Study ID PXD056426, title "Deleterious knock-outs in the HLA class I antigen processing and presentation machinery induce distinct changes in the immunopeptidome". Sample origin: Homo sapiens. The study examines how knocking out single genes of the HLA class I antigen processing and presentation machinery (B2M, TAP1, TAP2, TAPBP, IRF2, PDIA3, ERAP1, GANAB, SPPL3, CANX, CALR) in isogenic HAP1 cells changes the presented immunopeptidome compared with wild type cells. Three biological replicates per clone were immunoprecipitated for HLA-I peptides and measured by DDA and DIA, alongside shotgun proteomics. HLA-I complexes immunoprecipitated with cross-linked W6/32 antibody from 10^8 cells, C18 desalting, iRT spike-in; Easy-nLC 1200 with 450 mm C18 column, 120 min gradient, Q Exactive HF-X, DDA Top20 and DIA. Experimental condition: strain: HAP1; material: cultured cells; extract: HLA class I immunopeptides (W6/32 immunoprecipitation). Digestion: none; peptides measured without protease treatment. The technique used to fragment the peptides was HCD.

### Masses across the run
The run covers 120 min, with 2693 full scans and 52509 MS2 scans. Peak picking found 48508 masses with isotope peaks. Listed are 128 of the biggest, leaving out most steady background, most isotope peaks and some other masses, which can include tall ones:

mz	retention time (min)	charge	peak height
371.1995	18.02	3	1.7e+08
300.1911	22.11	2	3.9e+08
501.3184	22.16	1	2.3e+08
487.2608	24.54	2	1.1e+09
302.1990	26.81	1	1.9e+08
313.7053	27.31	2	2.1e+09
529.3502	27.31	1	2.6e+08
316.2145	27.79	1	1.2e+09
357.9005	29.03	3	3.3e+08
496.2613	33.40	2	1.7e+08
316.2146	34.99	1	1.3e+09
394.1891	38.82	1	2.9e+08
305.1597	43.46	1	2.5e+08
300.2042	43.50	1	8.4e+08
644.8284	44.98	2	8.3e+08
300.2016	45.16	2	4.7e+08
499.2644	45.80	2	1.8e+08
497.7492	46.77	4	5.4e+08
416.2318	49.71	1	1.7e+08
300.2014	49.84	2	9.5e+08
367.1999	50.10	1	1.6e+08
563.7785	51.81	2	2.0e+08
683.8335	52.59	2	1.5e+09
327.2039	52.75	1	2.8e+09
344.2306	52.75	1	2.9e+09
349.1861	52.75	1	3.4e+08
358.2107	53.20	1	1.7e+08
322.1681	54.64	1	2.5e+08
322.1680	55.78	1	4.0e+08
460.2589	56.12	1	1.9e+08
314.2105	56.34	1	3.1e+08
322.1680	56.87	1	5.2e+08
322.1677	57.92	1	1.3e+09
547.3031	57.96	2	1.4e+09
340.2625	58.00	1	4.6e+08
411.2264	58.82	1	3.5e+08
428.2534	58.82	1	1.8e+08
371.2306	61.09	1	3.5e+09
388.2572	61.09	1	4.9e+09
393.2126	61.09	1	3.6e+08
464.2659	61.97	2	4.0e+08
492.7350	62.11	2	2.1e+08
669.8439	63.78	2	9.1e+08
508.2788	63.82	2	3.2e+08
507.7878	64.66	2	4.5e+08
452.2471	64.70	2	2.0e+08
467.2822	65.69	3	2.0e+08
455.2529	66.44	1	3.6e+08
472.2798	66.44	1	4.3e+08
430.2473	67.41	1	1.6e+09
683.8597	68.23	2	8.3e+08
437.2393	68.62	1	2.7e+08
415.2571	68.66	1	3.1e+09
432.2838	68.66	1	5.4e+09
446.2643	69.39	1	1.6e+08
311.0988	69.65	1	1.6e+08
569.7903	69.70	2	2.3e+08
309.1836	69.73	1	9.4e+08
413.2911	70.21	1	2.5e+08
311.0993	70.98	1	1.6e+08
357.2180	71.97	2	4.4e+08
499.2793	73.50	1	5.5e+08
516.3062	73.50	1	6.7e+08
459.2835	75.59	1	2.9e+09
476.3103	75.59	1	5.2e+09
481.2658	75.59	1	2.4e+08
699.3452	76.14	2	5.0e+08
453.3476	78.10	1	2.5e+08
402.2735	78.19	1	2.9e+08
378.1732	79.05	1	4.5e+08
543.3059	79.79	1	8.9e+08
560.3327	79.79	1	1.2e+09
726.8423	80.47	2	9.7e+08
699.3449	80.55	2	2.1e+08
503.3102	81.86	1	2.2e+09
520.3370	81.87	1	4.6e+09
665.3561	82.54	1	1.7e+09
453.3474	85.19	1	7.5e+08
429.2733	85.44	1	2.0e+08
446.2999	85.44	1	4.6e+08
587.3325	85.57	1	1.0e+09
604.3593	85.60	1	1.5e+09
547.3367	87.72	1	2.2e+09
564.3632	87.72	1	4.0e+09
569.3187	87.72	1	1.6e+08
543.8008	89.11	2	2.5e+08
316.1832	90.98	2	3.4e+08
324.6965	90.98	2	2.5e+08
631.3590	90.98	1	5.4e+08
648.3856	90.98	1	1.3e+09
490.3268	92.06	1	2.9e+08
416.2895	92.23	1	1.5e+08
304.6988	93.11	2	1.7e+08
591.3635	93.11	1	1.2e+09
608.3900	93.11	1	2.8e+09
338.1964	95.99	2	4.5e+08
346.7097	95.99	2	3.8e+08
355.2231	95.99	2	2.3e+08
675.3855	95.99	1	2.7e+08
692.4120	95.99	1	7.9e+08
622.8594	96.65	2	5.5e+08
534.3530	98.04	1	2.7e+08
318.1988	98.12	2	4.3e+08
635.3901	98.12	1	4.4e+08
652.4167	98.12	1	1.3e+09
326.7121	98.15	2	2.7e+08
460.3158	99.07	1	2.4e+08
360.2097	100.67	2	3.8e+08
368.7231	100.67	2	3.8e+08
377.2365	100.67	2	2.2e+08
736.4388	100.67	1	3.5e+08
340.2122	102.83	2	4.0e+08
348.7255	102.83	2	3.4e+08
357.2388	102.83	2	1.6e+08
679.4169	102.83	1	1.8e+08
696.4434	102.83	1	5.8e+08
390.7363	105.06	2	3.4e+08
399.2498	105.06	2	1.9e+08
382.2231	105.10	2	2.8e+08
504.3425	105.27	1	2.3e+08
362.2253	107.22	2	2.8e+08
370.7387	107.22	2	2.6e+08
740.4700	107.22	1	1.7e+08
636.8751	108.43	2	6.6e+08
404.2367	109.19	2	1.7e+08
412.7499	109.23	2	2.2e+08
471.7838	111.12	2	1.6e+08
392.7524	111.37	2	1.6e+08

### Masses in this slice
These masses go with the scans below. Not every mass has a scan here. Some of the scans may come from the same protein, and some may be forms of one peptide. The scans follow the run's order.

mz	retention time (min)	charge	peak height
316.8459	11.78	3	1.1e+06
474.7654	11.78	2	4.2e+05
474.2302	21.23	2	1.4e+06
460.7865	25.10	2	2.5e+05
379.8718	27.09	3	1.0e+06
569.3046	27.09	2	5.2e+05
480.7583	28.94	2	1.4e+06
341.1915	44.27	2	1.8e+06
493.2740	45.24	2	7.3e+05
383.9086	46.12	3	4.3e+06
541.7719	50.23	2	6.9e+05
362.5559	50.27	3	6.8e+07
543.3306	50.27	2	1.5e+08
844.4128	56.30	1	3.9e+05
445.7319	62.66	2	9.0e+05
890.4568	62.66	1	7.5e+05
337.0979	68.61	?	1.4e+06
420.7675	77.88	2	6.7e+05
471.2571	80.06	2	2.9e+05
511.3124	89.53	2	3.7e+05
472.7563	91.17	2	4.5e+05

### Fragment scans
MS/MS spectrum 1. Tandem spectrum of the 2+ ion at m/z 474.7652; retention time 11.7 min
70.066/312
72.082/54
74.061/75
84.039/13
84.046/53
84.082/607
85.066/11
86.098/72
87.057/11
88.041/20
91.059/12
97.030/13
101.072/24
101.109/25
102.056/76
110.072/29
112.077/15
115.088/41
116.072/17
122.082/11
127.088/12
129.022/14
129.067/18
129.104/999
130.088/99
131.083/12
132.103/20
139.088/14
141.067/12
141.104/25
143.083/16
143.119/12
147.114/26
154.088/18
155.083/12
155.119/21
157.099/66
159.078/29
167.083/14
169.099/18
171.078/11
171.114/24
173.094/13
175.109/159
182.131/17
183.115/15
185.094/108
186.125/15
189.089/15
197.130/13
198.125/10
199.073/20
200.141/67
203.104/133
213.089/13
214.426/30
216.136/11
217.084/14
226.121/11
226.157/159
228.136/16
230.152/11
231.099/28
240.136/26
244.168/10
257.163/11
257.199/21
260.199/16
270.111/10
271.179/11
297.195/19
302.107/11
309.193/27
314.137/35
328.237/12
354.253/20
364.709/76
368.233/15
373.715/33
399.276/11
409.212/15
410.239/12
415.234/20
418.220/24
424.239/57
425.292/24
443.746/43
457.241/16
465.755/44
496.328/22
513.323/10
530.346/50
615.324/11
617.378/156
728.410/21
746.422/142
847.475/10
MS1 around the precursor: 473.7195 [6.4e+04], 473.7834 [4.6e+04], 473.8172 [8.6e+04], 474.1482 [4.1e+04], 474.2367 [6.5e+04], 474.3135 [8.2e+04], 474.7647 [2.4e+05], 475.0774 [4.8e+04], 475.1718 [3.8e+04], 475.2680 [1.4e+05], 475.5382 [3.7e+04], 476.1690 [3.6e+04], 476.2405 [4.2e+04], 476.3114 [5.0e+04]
Peak labels: 132.103: y1, 260.199: y2, 530.346: y5, 617.378: y6, 309.193: y6(2+), 746.422: y7, 373.715: y7(2+), 847.475: y8, 424.239: y8(2+), 203.104: b2, 409.212: b8(2+), 399.276: y3-17, 513.323: y5-17, 257.163: y5-17(2+), 728.410: y7-18, 364.709: y7-18(2+), 415.234: y8-18(2+), 185.094: b2-18, 314.137: b3-18, 74.061: a1, 175.109: a2, 465.755: precursor-18(2+), 84.046: immonium E-18, 84.082: immonium K-17, 86.098: immonium L/I, 101.109: immonium K, 102.056: immonium E
Best candidate: TTESGGRKL 99%
From: Cysteine-rich PDZ-binding protein (CRIPT, Q9P021)

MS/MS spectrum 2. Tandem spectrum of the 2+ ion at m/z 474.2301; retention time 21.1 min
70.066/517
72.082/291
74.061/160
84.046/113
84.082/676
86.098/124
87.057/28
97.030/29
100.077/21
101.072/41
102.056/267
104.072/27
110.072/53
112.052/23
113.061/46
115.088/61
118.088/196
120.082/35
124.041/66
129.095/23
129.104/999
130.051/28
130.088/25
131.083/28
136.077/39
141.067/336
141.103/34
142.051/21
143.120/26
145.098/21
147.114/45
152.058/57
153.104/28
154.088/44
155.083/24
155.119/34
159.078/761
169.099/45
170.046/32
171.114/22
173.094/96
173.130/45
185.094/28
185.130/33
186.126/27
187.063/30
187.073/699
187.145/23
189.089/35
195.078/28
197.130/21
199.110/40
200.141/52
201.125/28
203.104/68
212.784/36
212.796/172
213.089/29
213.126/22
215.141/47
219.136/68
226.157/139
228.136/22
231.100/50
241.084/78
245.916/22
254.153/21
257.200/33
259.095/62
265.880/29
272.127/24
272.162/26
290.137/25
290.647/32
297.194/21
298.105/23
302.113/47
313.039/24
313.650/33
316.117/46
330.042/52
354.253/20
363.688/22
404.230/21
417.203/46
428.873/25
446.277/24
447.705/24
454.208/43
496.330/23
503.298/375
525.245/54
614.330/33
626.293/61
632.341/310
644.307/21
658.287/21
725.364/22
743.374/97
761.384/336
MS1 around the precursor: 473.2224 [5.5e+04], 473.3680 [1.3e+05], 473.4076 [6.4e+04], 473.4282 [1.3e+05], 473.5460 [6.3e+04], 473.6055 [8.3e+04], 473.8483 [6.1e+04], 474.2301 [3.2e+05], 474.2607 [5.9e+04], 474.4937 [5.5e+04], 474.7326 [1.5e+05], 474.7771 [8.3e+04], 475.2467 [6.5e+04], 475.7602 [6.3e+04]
Peak labels: 118.088: y1, 219.136: y2, 446.277: y4, 503.298: y5, 632.341: y6, 761.384: y7, 187.073: b2, 316.117: b3, 658.287: b6, 100.077: y1-18, 201.125: y2-18, 272.162: y3-18, 614.330: y6-18, 743.374: y7-18, 298.105: b3-18, 159.078: a2, 72.082: immonium V, 74.061: immonium T, 84.046: immonium E-18, 102.056: immonium E
Best candidate: GEEEGRATV 99%
From: Aspartate--tRNA ligase, cytoplasmic (DARS1, P14868)

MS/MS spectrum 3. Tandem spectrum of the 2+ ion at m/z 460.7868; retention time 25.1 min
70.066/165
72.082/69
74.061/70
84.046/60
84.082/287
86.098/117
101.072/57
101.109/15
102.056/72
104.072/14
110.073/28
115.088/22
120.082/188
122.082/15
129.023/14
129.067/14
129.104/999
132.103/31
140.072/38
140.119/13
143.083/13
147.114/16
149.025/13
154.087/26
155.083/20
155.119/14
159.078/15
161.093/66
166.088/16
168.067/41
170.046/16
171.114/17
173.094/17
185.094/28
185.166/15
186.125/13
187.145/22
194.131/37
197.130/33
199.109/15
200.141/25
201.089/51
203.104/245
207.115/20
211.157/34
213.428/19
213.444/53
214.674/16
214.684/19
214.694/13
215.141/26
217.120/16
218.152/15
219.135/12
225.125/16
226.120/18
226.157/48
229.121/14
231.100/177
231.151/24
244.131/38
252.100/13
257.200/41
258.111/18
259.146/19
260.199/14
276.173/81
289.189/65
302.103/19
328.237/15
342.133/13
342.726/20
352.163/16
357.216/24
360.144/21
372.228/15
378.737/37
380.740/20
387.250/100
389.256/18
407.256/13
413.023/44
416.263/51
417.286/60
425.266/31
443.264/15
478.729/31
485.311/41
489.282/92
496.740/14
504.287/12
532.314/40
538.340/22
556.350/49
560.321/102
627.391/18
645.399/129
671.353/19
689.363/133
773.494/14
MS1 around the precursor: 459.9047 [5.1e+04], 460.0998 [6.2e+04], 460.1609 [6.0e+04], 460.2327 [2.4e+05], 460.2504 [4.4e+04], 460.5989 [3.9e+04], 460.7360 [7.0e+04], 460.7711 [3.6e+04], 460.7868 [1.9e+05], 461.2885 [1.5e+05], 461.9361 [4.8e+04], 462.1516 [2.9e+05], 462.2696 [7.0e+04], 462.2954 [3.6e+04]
Peak labels: 218.152: y2, 289.189: y3, 417.286: y4, 532.314: y5, 645.399: y6, 276.173: b2, 389.256: b3, 504.287: b4, 416.263: b7(2+), 200.141: y2-18, 627.391: y6-18, 259.146: b2-17, 372.228: b3-17, 244.131: b4-17(2+), 407.256: b7-18(2+), 101.109: a1, 84.082: immonium K-17, 86.098: immonium L/I, 120.082: immonium F
Best candidate: KFLDKAKA 99%
From: Nucleolar GTP-binding protein 2 (GNL2, Q13823)

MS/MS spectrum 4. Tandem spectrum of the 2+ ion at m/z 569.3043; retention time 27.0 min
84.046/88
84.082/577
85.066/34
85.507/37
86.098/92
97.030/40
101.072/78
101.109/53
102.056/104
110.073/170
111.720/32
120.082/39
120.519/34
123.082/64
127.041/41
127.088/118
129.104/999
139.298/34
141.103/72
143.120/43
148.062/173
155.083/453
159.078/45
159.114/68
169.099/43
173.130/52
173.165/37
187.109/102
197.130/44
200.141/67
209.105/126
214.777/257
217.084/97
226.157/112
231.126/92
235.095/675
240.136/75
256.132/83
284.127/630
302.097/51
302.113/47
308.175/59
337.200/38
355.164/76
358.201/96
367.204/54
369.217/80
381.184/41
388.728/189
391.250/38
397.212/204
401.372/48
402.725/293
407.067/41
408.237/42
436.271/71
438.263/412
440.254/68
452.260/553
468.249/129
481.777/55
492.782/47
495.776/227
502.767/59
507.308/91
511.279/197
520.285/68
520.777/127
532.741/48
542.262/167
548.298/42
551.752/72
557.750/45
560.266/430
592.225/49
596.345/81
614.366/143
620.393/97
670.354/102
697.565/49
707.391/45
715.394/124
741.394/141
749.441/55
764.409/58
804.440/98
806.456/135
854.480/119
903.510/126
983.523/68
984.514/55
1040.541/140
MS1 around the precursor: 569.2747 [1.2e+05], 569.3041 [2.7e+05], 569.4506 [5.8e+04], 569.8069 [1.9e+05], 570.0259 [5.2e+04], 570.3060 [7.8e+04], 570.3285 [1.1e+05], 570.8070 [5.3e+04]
Peak labels: 148.062: y1, 235.095: y2, 542.262: y5, 670.354: y6, 741.394: y7, 854.480: y8, 983.523: y9, 1040.541: y10, 520.777: y10(2+), 155.083: b2, 284.127: b3, 397.212: b4, 468.249: b5, 596.345: b6, 367.204: b7(2+), 804.440: b8, 402.725: b8(2+), 903.510: b9, 452.260: b9(2+), 495.776: b10(2+), 217.084: y2-18, 715.394: b7-18, 358.201: b7-18(2+), 127.088: a2, 256.132: a3, 369.217: a4, 440.254: a5, 159.114: int(VS-28), 169.099: int(VS-18), 187.109: int(VS), 200.141: int(AK), 209.105: int(HA), 308.175: int(HAV), 337.200: int(AKH), 408.237: int(AKHA), 436.271: int(KHAV), 84.046: immonium E-18, 84.082: immonium K-17, 86.098: immonium L/I, 101.109: immonium K, 102.056: immonium E, 110.073: immonium H, 984.514: y9+i
Best candidate: PGELAKHAVSE 99%
From: Histone H2B type 1-C/E/F/G/I (H2BC4, P62807) (or a close relative)

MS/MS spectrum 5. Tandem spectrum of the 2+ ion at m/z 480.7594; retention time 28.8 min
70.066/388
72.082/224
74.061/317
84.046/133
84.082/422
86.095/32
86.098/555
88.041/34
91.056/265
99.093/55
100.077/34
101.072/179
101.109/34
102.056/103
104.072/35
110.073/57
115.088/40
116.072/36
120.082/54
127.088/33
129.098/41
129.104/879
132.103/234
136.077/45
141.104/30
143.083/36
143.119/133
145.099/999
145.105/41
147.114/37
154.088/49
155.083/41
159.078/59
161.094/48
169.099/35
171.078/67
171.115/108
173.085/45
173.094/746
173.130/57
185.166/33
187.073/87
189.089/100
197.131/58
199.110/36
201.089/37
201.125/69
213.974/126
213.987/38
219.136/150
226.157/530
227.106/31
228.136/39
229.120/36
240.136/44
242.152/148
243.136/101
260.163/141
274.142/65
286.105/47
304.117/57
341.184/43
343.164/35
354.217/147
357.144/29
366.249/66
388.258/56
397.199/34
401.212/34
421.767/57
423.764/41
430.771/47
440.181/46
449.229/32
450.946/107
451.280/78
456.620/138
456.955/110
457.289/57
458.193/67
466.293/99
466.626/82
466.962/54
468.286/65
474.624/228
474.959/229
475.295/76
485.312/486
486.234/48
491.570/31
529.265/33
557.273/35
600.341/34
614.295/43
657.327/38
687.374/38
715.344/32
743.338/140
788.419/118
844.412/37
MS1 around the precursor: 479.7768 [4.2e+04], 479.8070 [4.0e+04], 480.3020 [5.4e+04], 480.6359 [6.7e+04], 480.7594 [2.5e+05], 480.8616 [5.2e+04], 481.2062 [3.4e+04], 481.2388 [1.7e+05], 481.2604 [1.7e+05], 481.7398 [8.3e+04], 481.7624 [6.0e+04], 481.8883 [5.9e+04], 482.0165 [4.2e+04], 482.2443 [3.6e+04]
Peak labels: 132.103: y1, 260.163: y2, 388.258: y3, 485.312: y4, 600.341: y5, 687.374: y6, 788.419: y7, 173.094: b2, 274.142: b3, 242.152: y2-18, 243.136: y2-17, 468.286: y4-17, 155.083: b2-18, 343.164: b4-18, 458.193: b5-18, 74.061: a1, 145.099: a2, 286.105: int(TSD-18), 304.117: int(TSD), 341.184: int(DPK), 354.217: int(PKQ), 70.066: immonium P, 84.046: immonium Q-17, 84.082: immonium K-17, 86.098: immonium L/I, 88.041: immonium D, 101.072: immonium Q, 101.109: immonium K
Best candidate: TATSDPKQL 99%
From: D-aminoacyl-tRNA deacylase 1 (DTD1, Q8TEA8)

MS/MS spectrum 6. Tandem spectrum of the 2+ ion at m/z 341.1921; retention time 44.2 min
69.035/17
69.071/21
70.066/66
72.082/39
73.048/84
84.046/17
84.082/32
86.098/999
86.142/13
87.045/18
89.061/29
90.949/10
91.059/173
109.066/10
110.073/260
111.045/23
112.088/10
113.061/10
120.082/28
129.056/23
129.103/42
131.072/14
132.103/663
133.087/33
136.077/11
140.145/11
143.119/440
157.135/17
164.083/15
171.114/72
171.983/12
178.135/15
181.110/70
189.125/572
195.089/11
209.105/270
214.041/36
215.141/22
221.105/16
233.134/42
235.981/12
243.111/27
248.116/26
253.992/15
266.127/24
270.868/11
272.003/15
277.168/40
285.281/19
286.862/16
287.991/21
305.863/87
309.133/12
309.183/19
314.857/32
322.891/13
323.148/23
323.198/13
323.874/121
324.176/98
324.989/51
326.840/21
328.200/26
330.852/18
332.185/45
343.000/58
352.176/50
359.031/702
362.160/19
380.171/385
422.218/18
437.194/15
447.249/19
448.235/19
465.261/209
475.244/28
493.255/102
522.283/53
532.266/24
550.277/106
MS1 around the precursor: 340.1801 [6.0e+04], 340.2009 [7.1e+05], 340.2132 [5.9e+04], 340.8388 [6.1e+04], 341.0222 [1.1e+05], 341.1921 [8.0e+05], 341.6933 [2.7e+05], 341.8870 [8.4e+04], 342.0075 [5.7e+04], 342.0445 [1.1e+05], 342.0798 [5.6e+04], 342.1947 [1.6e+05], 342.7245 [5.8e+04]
Peak labels: 132.103: y1, 189.125: y2, 209.105: b2, 266.127: b3, 323.148: b4, 380.171: b5, 493.255: b6, 550.277: b7, 171.114: y2-18, 248.116: b3-18, 362.160: b5-18, 475.244: b6-18, 532.266: b7-18, 181.110: a2, 352.176: a5, 465.261: a6, 522.283: a7, 332.185: precursor-18(2+), 243.111: int(AGGG), 86.098: immonium L/I, 110.073: immonium H
Best candidate: HAGGGIGL 99%
From: Aspartate--tRNA ligase, cytoplasmic (DARS1, P14868)

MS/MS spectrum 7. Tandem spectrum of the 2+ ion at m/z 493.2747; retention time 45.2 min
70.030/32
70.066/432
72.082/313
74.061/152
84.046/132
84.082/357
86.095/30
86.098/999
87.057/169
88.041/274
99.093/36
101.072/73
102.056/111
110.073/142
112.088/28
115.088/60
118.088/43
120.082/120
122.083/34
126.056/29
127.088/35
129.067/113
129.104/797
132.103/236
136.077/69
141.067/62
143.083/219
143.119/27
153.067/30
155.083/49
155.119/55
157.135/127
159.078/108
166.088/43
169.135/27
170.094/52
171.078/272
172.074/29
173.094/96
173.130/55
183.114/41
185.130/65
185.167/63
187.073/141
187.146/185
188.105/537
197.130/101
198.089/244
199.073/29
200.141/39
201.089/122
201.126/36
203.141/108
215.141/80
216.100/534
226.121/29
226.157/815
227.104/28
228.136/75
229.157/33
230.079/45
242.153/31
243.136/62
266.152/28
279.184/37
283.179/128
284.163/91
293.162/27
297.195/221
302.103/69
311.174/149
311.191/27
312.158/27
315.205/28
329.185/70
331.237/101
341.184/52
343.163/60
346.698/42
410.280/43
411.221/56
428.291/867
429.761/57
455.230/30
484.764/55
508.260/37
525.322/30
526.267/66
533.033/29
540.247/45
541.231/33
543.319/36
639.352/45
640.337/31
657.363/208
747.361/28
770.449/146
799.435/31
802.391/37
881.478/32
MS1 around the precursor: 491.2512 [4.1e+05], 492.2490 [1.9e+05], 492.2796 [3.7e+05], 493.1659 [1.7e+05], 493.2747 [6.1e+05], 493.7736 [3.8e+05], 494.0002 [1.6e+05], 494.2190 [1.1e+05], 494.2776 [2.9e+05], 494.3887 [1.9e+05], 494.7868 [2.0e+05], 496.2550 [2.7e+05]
Peak labels: 132.103: y1, 203.141: y2, 331.237: y3, 428.291: y4, 543.319: y5, 657.363: y6, 770.449: y7, 216.100: b2, 329.185: b3, 185.130: y2-18, 410.280: y4-18, 639.352: y6-18, 640.337: y6-17, 198.089: b2-18, 199.073: b2-17, 311.174: b3-18, 312.158: b3-17, 540.247: b5-18, 541.231: b5-17, 87.057: a1, 188.105: a2, 484.764: precursor-17(2+), 187.146: int(TI-28), 197.130: int(TI-18), 200.141: int(KA), 215.141: int(TI), 226.157: int(PK), 228.136: int(IN), 230.079: int(ND), 297.195: int(PKA), 341.184: int(DPK), 343.163: int(IND), 455.230: int(NDPK), 70.066: immonium P, 74.061: immonium T, 84.082: immonium K-17, 86.098: immonium L/I, 88.041: immonium D
Best candidate: NTINDPKAL 99%
From: KN motif and ankyrin repeat domain-containing protein 1 (KANK1, Q14678)

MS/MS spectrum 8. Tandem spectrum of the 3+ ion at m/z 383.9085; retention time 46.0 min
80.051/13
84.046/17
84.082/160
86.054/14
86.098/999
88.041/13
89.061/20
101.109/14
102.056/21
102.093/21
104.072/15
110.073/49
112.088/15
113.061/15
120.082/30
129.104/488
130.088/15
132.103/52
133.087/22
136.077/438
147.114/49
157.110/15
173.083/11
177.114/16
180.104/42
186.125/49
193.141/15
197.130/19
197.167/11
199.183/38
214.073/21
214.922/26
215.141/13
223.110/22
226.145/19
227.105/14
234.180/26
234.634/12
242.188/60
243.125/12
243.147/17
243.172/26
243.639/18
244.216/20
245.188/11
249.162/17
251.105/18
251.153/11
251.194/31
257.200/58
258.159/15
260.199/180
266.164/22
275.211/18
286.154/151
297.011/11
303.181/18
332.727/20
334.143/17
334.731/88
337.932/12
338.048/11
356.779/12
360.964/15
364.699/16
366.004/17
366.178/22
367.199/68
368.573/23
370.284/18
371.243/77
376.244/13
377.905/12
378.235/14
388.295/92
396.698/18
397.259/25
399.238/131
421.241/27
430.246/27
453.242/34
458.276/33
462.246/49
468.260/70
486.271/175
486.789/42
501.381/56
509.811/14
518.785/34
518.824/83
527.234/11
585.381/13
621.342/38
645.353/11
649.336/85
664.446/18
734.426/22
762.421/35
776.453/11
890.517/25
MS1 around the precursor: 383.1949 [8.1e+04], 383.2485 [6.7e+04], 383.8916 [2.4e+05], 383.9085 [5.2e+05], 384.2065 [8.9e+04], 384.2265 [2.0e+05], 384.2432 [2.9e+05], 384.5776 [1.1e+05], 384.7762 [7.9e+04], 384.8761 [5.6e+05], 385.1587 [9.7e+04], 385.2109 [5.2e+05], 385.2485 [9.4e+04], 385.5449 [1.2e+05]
Peak labels: 132.103: y1, 260.199: y2, 388.295: y3, 501.381: y4, 251.194: y4(2+), 664.446: y5, 332.727: y5(2+), 376.244: y6(2+), 286.154: b2, 399.238: b3, 486.271: b4, 243.639: b4(2+), 649.336: b5, 762.421: b6, 890.517: b7, 509.811: b8(2+), 242.188: y2-18, 243.172: y2-17, 370.284: y3-18, 468.260: b4-18, 234.634: b4-18(2+), 258.159: a2, 371.243: a3, 458.276: a4, 621.342: a5, 734.426: a6, 377.905: precursor-18(3+), 378.235: precursor-17(3+), 223.110: int(SY-28), 251.105: int(SY), 257.200: int(KK), 84.046: immonium E-18, 84.082: immonium K-17, 86.098: immonium L/I, 101.109: immonium K, 102.056: immonium E, 112.088: immonium R-17, 136.077: immonium Y
Best candidate: REISYLKKL 99%
From: Poly [ADP-ribose] polymerase 1 (PARP1, P09874)

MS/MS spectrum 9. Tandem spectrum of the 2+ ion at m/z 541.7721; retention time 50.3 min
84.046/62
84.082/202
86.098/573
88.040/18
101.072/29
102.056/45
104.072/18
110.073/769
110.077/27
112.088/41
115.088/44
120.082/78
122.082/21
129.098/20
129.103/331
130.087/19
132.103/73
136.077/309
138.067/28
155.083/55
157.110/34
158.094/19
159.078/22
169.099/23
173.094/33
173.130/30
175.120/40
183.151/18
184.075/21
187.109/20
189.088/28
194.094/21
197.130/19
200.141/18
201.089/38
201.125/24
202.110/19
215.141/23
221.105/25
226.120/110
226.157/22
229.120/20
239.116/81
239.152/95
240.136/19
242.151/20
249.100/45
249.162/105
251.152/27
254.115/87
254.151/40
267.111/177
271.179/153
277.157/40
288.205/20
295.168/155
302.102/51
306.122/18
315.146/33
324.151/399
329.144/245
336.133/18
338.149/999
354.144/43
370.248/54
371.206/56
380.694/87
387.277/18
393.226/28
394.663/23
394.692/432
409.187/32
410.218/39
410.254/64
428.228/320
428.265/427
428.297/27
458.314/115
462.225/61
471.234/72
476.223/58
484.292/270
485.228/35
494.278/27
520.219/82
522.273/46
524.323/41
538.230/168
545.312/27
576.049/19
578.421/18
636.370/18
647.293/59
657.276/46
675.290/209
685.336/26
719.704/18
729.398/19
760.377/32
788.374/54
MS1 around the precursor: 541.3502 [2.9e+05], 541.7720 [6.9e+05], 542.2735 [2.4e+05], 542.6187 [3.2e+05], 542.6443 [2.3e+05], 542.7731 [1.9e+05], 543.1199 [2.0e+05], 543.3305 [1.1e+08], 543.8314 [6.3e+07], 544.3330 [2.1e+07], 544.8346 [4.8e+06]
Peak labels: 132.103: y1, 295.168: y2, 545.312: y4, 729.398: y6, 267.111: b2, 354.144: b3, 538.230: b5, 675.290: b6, 338.149: b6(2+), 788.374: b7, 394.692: b7(2+), 476.223: b8(2+), 277.157: y2-18, 249.100: b2-18, 336.133: b3-18, 520.219: b5-18, 657.276: b6-18, 329.144: b6-18(2+), 239.116: a2, 647.293: a6, 760.377: a7, 251.152: int(HL), 409.187: int(SPSH), 84.046: immonium E-18, 86.098: immonium L/I, 102.056: immonium E, 110.073: immonium H, 136.077: immonium Y
Best candidate: HESPSHLYL 99%
From: Calcium/calmodulin-dependent protein kinase type 1B (PNCK, Q6P2M8)

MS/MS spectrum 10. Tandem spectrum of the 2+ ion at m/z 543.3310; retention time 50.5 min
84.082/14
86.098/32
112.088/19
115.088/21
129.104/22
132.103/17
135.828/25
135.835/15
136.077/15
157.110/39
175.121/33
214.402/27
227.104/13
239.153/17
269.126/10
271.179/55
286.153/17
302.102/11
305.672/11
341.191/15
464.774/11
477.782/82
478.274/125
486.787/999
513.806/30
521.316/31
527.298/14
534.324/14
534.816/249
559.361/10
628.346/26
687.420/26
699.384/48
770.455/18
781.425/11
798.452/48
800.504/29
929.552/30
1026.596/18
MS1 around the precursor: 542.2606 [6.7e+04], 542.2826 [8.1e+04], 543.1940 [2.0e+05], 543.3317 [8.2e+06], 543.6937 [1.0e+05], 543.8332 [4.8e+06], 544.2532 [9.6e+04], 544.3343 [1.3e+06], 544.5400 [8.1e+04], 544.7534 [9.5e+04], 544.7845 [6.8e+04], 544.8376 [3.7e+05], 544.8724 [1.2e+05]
Peak labels: 132.103: y1, 559.361: y5, 687.420: y6, 800.504: y7, 929.552: y8, 286.153: b2, 527.298: b4, 628.346: b5, 699.384: b6, 798.452: b7, 477.782: b8(2+), 271.179: y2-17, 269.126: b2-17, 305.672: b5-18(2+), 341.191: b6-18(2+), 781.425: b7-17, 770.455: a7, 534.324: precursor-18(2+), 534.816: precursor-17(2+), 86.098: immonium L/I, 112.088: immonium R-17
Best candidate: REIQTAVRL 99%
From: Histone H2B type 1-C/E/F/G/I (H2BC4, P62807) (or a close relative)

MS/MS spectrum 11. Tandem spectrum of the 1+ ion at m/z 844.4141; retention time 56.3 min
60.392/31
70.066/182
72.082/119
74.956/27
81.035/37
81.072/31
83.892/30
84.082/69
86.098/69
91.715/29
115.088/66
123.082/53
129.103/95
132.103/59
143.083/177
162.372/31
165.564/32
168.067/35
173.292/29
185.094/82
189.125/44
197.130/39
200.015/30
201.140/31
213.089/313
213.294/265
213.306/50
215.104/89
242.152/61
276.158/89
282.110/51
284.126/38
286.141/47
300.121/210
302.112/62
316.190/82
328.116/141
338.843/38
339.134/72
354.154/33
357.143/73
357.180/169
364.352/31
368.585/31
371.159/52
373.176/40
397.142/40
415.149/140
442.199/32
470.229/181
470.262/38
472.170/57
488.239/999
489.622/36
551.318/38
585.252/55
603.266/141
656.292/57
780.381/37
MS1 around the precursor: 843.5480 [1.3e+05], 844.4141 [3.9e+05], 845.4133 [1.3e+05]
Peak labels: 132.103: y1, 189.125: y2, 276.158: y3, 488.239: y5, 603.266: y6, 143.083: b2, 242.152: b3, 357.180: b4, 656.292: b7, 373.176: y4-18, 470.229: y5-18, 585.252: y6-18, 115.088: a2, 185.094: int(DP-28), 213.089: int(DP), 215.104: int(VD), 282.110: int(PDS-18), 286.141: int(AVD), 300.121: int(PDS), 328.116: int(DPD), 357.143: int(PDSG), 415.149: int(DPDS), 70.066: immonium P, 72.082: immonium V, 86.098: immonium L/I
Best candidate: AAVDPDSGL 99%
From: Poly [ADP-ribose] polymerase 1 (PARP1, P09874)

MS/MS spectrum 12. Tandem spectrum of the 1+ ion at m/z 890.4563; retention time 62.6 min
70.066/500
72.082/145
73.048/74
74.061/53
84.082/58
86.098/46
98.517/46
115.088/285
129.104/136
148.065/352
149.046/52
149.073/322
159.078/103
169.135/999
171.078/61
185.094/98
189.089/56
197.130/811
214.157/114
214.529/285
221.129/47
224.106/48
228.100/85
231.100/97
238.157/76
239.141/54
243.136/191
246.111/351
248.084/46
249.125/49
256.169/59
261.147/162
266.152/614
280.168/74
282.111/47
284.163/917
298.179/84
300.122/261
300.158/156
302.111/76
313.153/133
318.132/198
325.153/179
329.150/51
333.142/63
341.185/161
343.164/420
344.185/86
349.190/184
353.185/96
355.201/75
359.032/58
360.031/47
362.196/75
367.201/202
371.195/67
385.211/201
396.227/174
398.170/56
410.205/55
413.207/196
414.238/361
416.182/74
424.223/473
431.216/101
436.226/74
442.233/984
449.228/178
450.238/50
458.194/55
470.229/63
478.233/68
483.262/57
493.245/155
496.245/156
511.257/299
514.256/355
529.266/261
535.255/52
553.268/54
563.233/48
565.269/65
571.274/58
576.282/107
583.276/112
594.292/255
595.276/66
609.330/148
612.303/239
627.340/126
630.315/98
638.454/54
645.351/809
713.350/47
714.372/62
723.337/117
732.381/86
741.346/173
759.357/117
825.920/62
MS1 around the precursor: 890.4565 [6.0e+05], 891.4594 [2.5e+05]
Peak labels: 261.147: y2, 362.196: y3, 449.228: y4, 645.351: y6, 732.381: y7, 159.078: b2, 246.111: b3, 343.164: b4, 442.233: b5, 529.266: b6, 630.315: b7, 759.357: b8, 243.136: y2-18, 344.185: y3-18, 431.216: y4-18, 627.340: y6-18, 714.372: y7-18, 325.153: b4-18, 424.223: b5-18, 511.257: b6-18, 612.303: b7-18, 741.346: b8-18, 74.061: a1, 414.238: a5, 266.152: int(SPV-18), 284.163: int(SPV), 300.122: int(STE-18), 318.132: int(STE), 341.185: int(GSPV), 371.195: int(SPVS), 385.211: int(PVST), 514.256: int(PVSTE), 70.066: immonium P, 72.082: immonium V, 86.098: immonium L/I, 450.238: y4+i
Best candidate: TGSPVSTEL 99%
From: BAR/IMD domain-containing adapter protein 2-like 1 (BAIAP2L1, Q9UHR4)

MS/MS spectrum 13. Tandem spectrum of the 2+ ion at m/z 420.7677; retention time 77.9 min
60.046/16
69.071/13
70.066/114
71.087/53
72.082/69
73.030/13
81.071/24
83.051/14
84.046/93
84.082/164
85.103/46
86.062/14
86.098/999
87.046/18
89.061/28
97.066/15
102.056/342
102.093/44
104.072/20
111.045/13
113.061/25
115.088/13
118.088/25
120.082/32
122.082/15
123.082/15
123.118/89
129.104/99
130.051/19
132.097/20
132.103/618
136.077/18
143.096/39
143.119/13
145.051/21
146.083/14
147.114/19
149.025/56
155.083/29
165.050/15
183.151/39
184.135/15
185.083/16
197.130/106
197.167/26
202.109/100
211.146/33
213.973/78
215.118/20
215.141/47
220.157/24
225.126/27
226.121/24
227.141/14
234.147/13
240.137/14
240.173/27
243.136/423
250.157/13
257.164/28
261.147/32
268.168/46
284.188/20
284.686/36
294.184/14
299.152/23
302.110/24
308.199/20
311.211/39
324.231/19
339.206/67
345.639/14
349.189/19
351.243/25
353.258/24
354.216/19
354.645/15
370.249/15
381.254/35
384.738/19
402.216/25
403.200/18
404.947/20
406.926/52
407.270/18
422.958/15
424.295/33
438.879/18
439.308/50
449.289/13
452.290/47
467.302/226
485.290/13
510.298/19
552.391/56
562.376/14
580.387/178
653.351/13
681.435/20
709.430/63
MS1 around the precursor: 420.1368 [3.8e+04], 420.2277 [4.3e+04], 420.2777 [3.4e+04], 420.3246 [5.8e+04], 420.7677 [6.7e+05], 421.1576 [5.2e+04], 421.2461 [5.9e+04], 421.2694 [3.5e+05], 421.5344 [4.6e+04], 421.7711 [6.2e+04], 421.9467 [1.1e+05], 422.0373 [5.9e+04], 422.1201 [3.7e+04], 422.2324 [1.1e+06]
Peak labels: 132.103: y1, 261.147: y2, 257.164: b3, 354.216: b4, 467.302: b5, 580.387: b6, 709.430: b7, 243.136: y2-18, 240.137: b3-17, 449.289: b5-18, 562.376: b6-18, 439.308: a5, 552.391: a6, 681.435: a7, 155.083: int(GP), 183.151: int(PI-28), 211.146: int(PI), 226.121: int(AGP), 268.168: int(GPI), 324.231: int(PIL), 339.206: int(AGPI), 381.254: int(GPIL), 70.066: immonium P, 84.046: immonium E-18, 84.082: immonium K-17, 86.098: immonium L/I, 102.056: immonium E
Best candidate: KAGPILEL 80%; or other 20%
From: Corrinoid adenosyltransferase MMAB (MMAB, Q96EY8), if the peptide is right

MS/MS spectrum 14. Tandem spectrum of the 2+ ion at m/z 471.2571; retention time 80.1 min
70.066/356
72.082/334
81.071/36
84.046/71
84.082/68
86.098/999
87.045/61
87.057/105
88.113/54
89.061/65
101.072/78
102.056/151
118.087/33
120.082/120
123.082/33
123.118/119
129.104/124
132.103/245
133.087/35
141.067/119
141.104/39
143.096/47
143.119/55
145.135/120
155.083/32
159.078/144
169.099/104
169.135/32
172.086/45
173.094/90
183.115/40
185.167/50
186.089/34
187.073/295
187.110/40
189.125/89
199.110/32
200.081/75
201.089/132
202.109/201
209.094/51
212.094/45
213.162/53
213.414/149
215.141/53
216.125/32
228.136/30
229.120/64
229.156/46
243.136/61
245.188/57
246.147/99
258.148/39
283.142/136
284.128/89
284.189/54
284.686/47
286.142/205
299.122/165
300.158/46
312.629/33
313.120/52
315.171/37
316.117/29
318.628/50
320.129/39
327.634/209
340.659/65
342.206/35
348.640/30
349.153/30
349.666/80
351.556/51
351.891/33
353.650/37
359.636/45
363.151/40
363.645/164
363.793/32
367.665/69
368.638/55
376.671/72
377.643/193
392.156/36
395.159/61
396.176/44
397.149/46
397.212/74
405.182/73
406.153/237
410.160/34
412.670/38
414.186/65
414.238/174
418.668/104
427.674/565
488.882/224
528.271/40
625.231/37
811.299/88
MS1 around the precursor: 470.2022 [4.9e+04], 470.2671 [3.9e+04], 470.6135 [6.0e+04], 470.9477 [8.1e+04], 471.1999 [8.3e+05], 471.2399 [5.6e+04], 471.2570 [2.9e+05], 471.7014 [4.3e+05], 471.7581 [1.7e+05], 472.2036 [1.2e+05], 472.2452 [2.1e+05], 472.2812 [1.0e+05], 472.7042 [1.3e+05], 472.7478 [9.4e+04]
Peak labels: 132.103: y1, 246.147: y2, 414.238: y4, 187.073: b2, 286.142: b3, 528.271: b5, 228.136: y2-18, 229.120: y2-17, 300.158: y3-17, 397.212: y4-17, 159.078: a2, 258.148: a3, 283.142: int(PAN), 342.206: int(EVL), 70.066: immonium P, 72.082: immonium V, 84.046: immonium E-18, 86.098: immonium L/I, 87.057: immonium N, 102.056: immonium E
Best candidate: GEVLEPANL 99%
From: V-type proton ATPase subunit D (ATP6V1D, Q9Y5K8)

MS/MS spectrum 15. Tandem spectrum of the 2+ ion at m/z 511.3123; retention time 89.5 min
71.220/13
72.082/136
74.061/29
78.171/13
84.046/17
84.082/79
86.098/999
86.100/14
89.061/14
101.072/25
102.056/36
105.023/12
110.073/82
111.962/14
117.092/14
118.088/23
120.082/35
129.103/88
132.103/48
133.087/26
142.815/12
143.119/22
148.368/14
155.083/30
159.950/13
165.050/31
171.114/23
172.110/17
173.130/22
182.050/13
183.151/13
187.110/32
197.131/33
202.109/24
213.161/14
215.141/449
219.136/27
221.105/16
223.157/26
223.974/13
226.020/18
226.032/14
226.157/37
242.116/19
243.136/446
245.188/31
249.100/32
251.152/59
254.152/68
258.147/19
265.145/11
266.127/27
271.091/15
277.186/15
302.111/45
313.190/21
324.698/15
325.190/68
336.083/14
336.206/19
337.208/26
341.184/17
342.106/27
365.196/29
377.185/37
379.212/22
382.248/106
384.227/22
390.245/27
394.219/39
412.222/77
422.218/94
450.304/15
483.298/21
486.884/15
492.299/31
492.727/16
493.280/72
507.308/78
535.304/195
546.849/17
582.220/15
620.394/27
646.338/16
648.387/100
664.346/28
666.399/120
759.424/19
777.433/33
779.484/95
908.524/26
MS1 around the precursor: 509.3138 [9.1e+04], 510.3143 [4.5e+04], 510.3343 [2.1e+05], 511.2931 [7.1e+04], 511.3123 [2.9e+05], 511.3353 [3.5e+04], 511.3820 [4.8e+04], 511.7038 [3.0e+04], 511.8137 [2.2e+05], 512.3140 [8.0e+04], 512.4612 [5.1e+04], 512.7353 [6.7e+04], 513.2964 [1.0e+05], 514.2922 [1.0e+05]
Peak labels: 132.103: y1, 245.188: y2, 382.248: y3, 666.399: y6, 779.484: y7, 390.245: y7(2+), 908.524: y8, 243.136: b2, 777.433: b7, 492.299: y4-18, 493.280: y4-17, 325.190: y6-17(2+), 759.424: b7-18, 215.141: a2, 143.119: int(IG-28), 171.114: int(IG), 223.157: int(HI-28), 251.152: int(HI), 266.127: int(QH), 365.196: int(VQH), 379.212: int(QHI), 422.218: int(GVQH), 72.082: immonium V, 84.046: immonium E-18, 86.098: immonium L/I, 101.072: immonium Q, 102.056: immonium E, 110.073: immonium H
Best candidate: IEIGVQHIL 99%
From: S1 RNA-binding domain-containing protein 1 (SRBD1, Q8N5C6)

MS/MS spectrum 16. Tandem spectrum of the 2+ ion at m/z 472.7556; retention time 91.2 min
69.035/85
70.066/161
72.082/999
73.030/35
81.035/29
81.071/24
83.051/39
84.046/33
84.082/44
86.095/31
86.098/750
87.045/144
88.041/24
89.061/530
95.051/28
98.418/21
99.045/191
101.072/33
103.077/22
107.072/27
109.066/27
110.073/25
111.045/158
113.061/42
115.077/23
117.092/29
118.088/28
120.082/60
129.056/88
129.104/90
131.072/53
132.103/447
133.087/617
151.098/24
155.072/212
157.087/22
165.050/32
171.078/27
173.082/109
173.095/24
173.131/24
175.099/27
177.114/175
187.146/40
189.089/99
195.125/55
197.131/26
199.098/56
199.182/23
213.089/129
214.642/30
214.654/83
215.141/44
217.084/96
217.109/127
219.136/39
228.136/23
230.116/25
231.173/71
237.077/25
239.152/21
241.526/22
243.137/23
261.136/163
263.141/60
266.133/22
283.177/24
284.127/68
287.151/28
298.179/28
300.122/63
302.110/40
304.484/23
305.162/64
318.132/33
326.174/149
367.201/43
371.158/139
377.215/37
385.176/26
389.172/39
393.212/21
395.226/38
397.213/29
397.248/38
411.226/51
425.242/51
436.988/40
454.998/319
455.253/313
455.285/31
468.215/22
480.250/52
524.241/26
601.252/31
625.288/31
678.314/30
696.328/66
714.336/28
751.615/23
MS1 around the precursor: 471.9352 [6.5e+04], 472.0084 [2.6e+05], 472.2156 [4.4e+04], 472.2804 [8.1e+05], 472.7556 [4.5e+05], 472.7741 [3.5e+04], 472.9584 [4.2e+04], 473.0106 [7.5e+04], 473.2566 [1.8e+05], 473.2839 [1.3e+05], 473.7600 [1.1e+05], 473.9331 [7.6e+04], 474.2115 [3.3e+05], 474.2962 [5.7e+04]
Peak labels: 132.103: y1, 231.173: y2, 217.084: b2, 318.132: b3, 389.172: b4, 601.252: b6, 714.336: b7, 300.122: b3-18, 371.158: b4-18, 468.215: b5-18, 696.328: b7-18, 189.089: a2, 284.127: int(APD), 326.174: int(PDL), 385.176: int(TAPD), 397.213: int(APDL), 425.242: int(PDLV), 70.066: immonium P, 72.082: immonium V, 84.046: immonium E-18, 86.098: immonium L/I, 88.041: immonium D
Best candidate: SETAPDLVL 99%
From: Lysyl oxidase homolog 2 (LOXL2, Q9Y4K0)

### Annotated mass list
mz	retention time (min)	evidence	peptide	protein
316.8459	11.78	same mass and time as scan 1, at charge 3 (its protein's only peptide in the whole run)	TTESGGRKL	CRIPT (rests on one peptide)
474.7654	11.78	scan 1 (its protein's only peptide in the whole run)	TTESGGRKL	CRIPT (rests on one peptide)
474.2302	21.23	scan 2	GEEEGRATV	DARS1
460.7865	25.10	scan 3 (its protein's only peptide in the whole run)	KFLDKAKA	GNL2 (rests on one peptide)
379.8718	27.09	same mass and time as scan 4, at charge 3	PGELAKHAVSE	H2BC4 (or a close relative)
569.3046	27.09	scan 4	PGELAKHAVSE	H2BC4 (or a close relative)
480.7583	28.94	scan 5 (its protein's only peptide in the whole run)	TATSDPKQL	DTD1 (rests on one peptide)
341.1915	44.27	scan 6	HAGGGIGL	DARS1
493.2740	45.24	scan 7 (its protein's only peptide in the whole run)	NTINDPKAL	KANK1 (rests on one peptide)
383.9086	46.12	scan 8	REISYLKKL	PARP1
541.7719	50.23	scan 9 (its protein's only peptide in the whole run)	HESPSHLYL	PNCK (rests on one peptide)
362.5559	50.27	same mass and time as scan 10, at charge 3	REIQTAVRL	H2BC4 (or a close relative)
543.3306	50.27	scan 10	REIQTAVRL	H2BC4 (or a close relative)
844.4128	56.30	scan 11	AAVDPDSGL	PARP1
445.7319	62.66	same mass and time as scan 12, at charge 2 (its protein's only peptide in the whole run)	TGSPVSTEL	BAIAP2L1 (rests on one peptide)
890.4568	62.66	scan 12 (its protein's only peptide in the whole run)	TGSPVSTEL	BAIAP2L1 (rests on one peptide)
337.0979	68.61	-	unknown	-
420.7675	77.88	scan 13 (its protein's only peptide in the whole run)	KAGPILEL (uncertain)	MMAB, if the peptide is right (rests on one peptide)
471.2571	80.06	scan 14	GEVLEPANL	ATP6V1D
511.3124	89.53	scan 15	IEIGVQHIL	SRBD1
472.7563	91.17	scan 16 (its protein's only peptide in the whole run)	SETAPDLVL	LOXL2 (rests on one peptide)

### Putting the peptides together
- Scans 2 and 6: 2 peptides of Aspartate--tRNA ligase, cytoplasmic (DARS1, P14868). These scans cover residues 166-174 and 466-473 of its 501 residues.
- Scans 4 and 10: 2 peptides of Histone H2B type 1-C/E/F/G/I (H2BC4, P62807). These scans cover residues 93-101 and 104-114 of its 126 residues. Each could also come from a close relative.
- Scans 8 and 11: 2 peptides of Poly [ADP-ribose] polymerase 1 (PARP1, P09874). These scans cover residues 340-348 and 531-539 of its 1014 residues.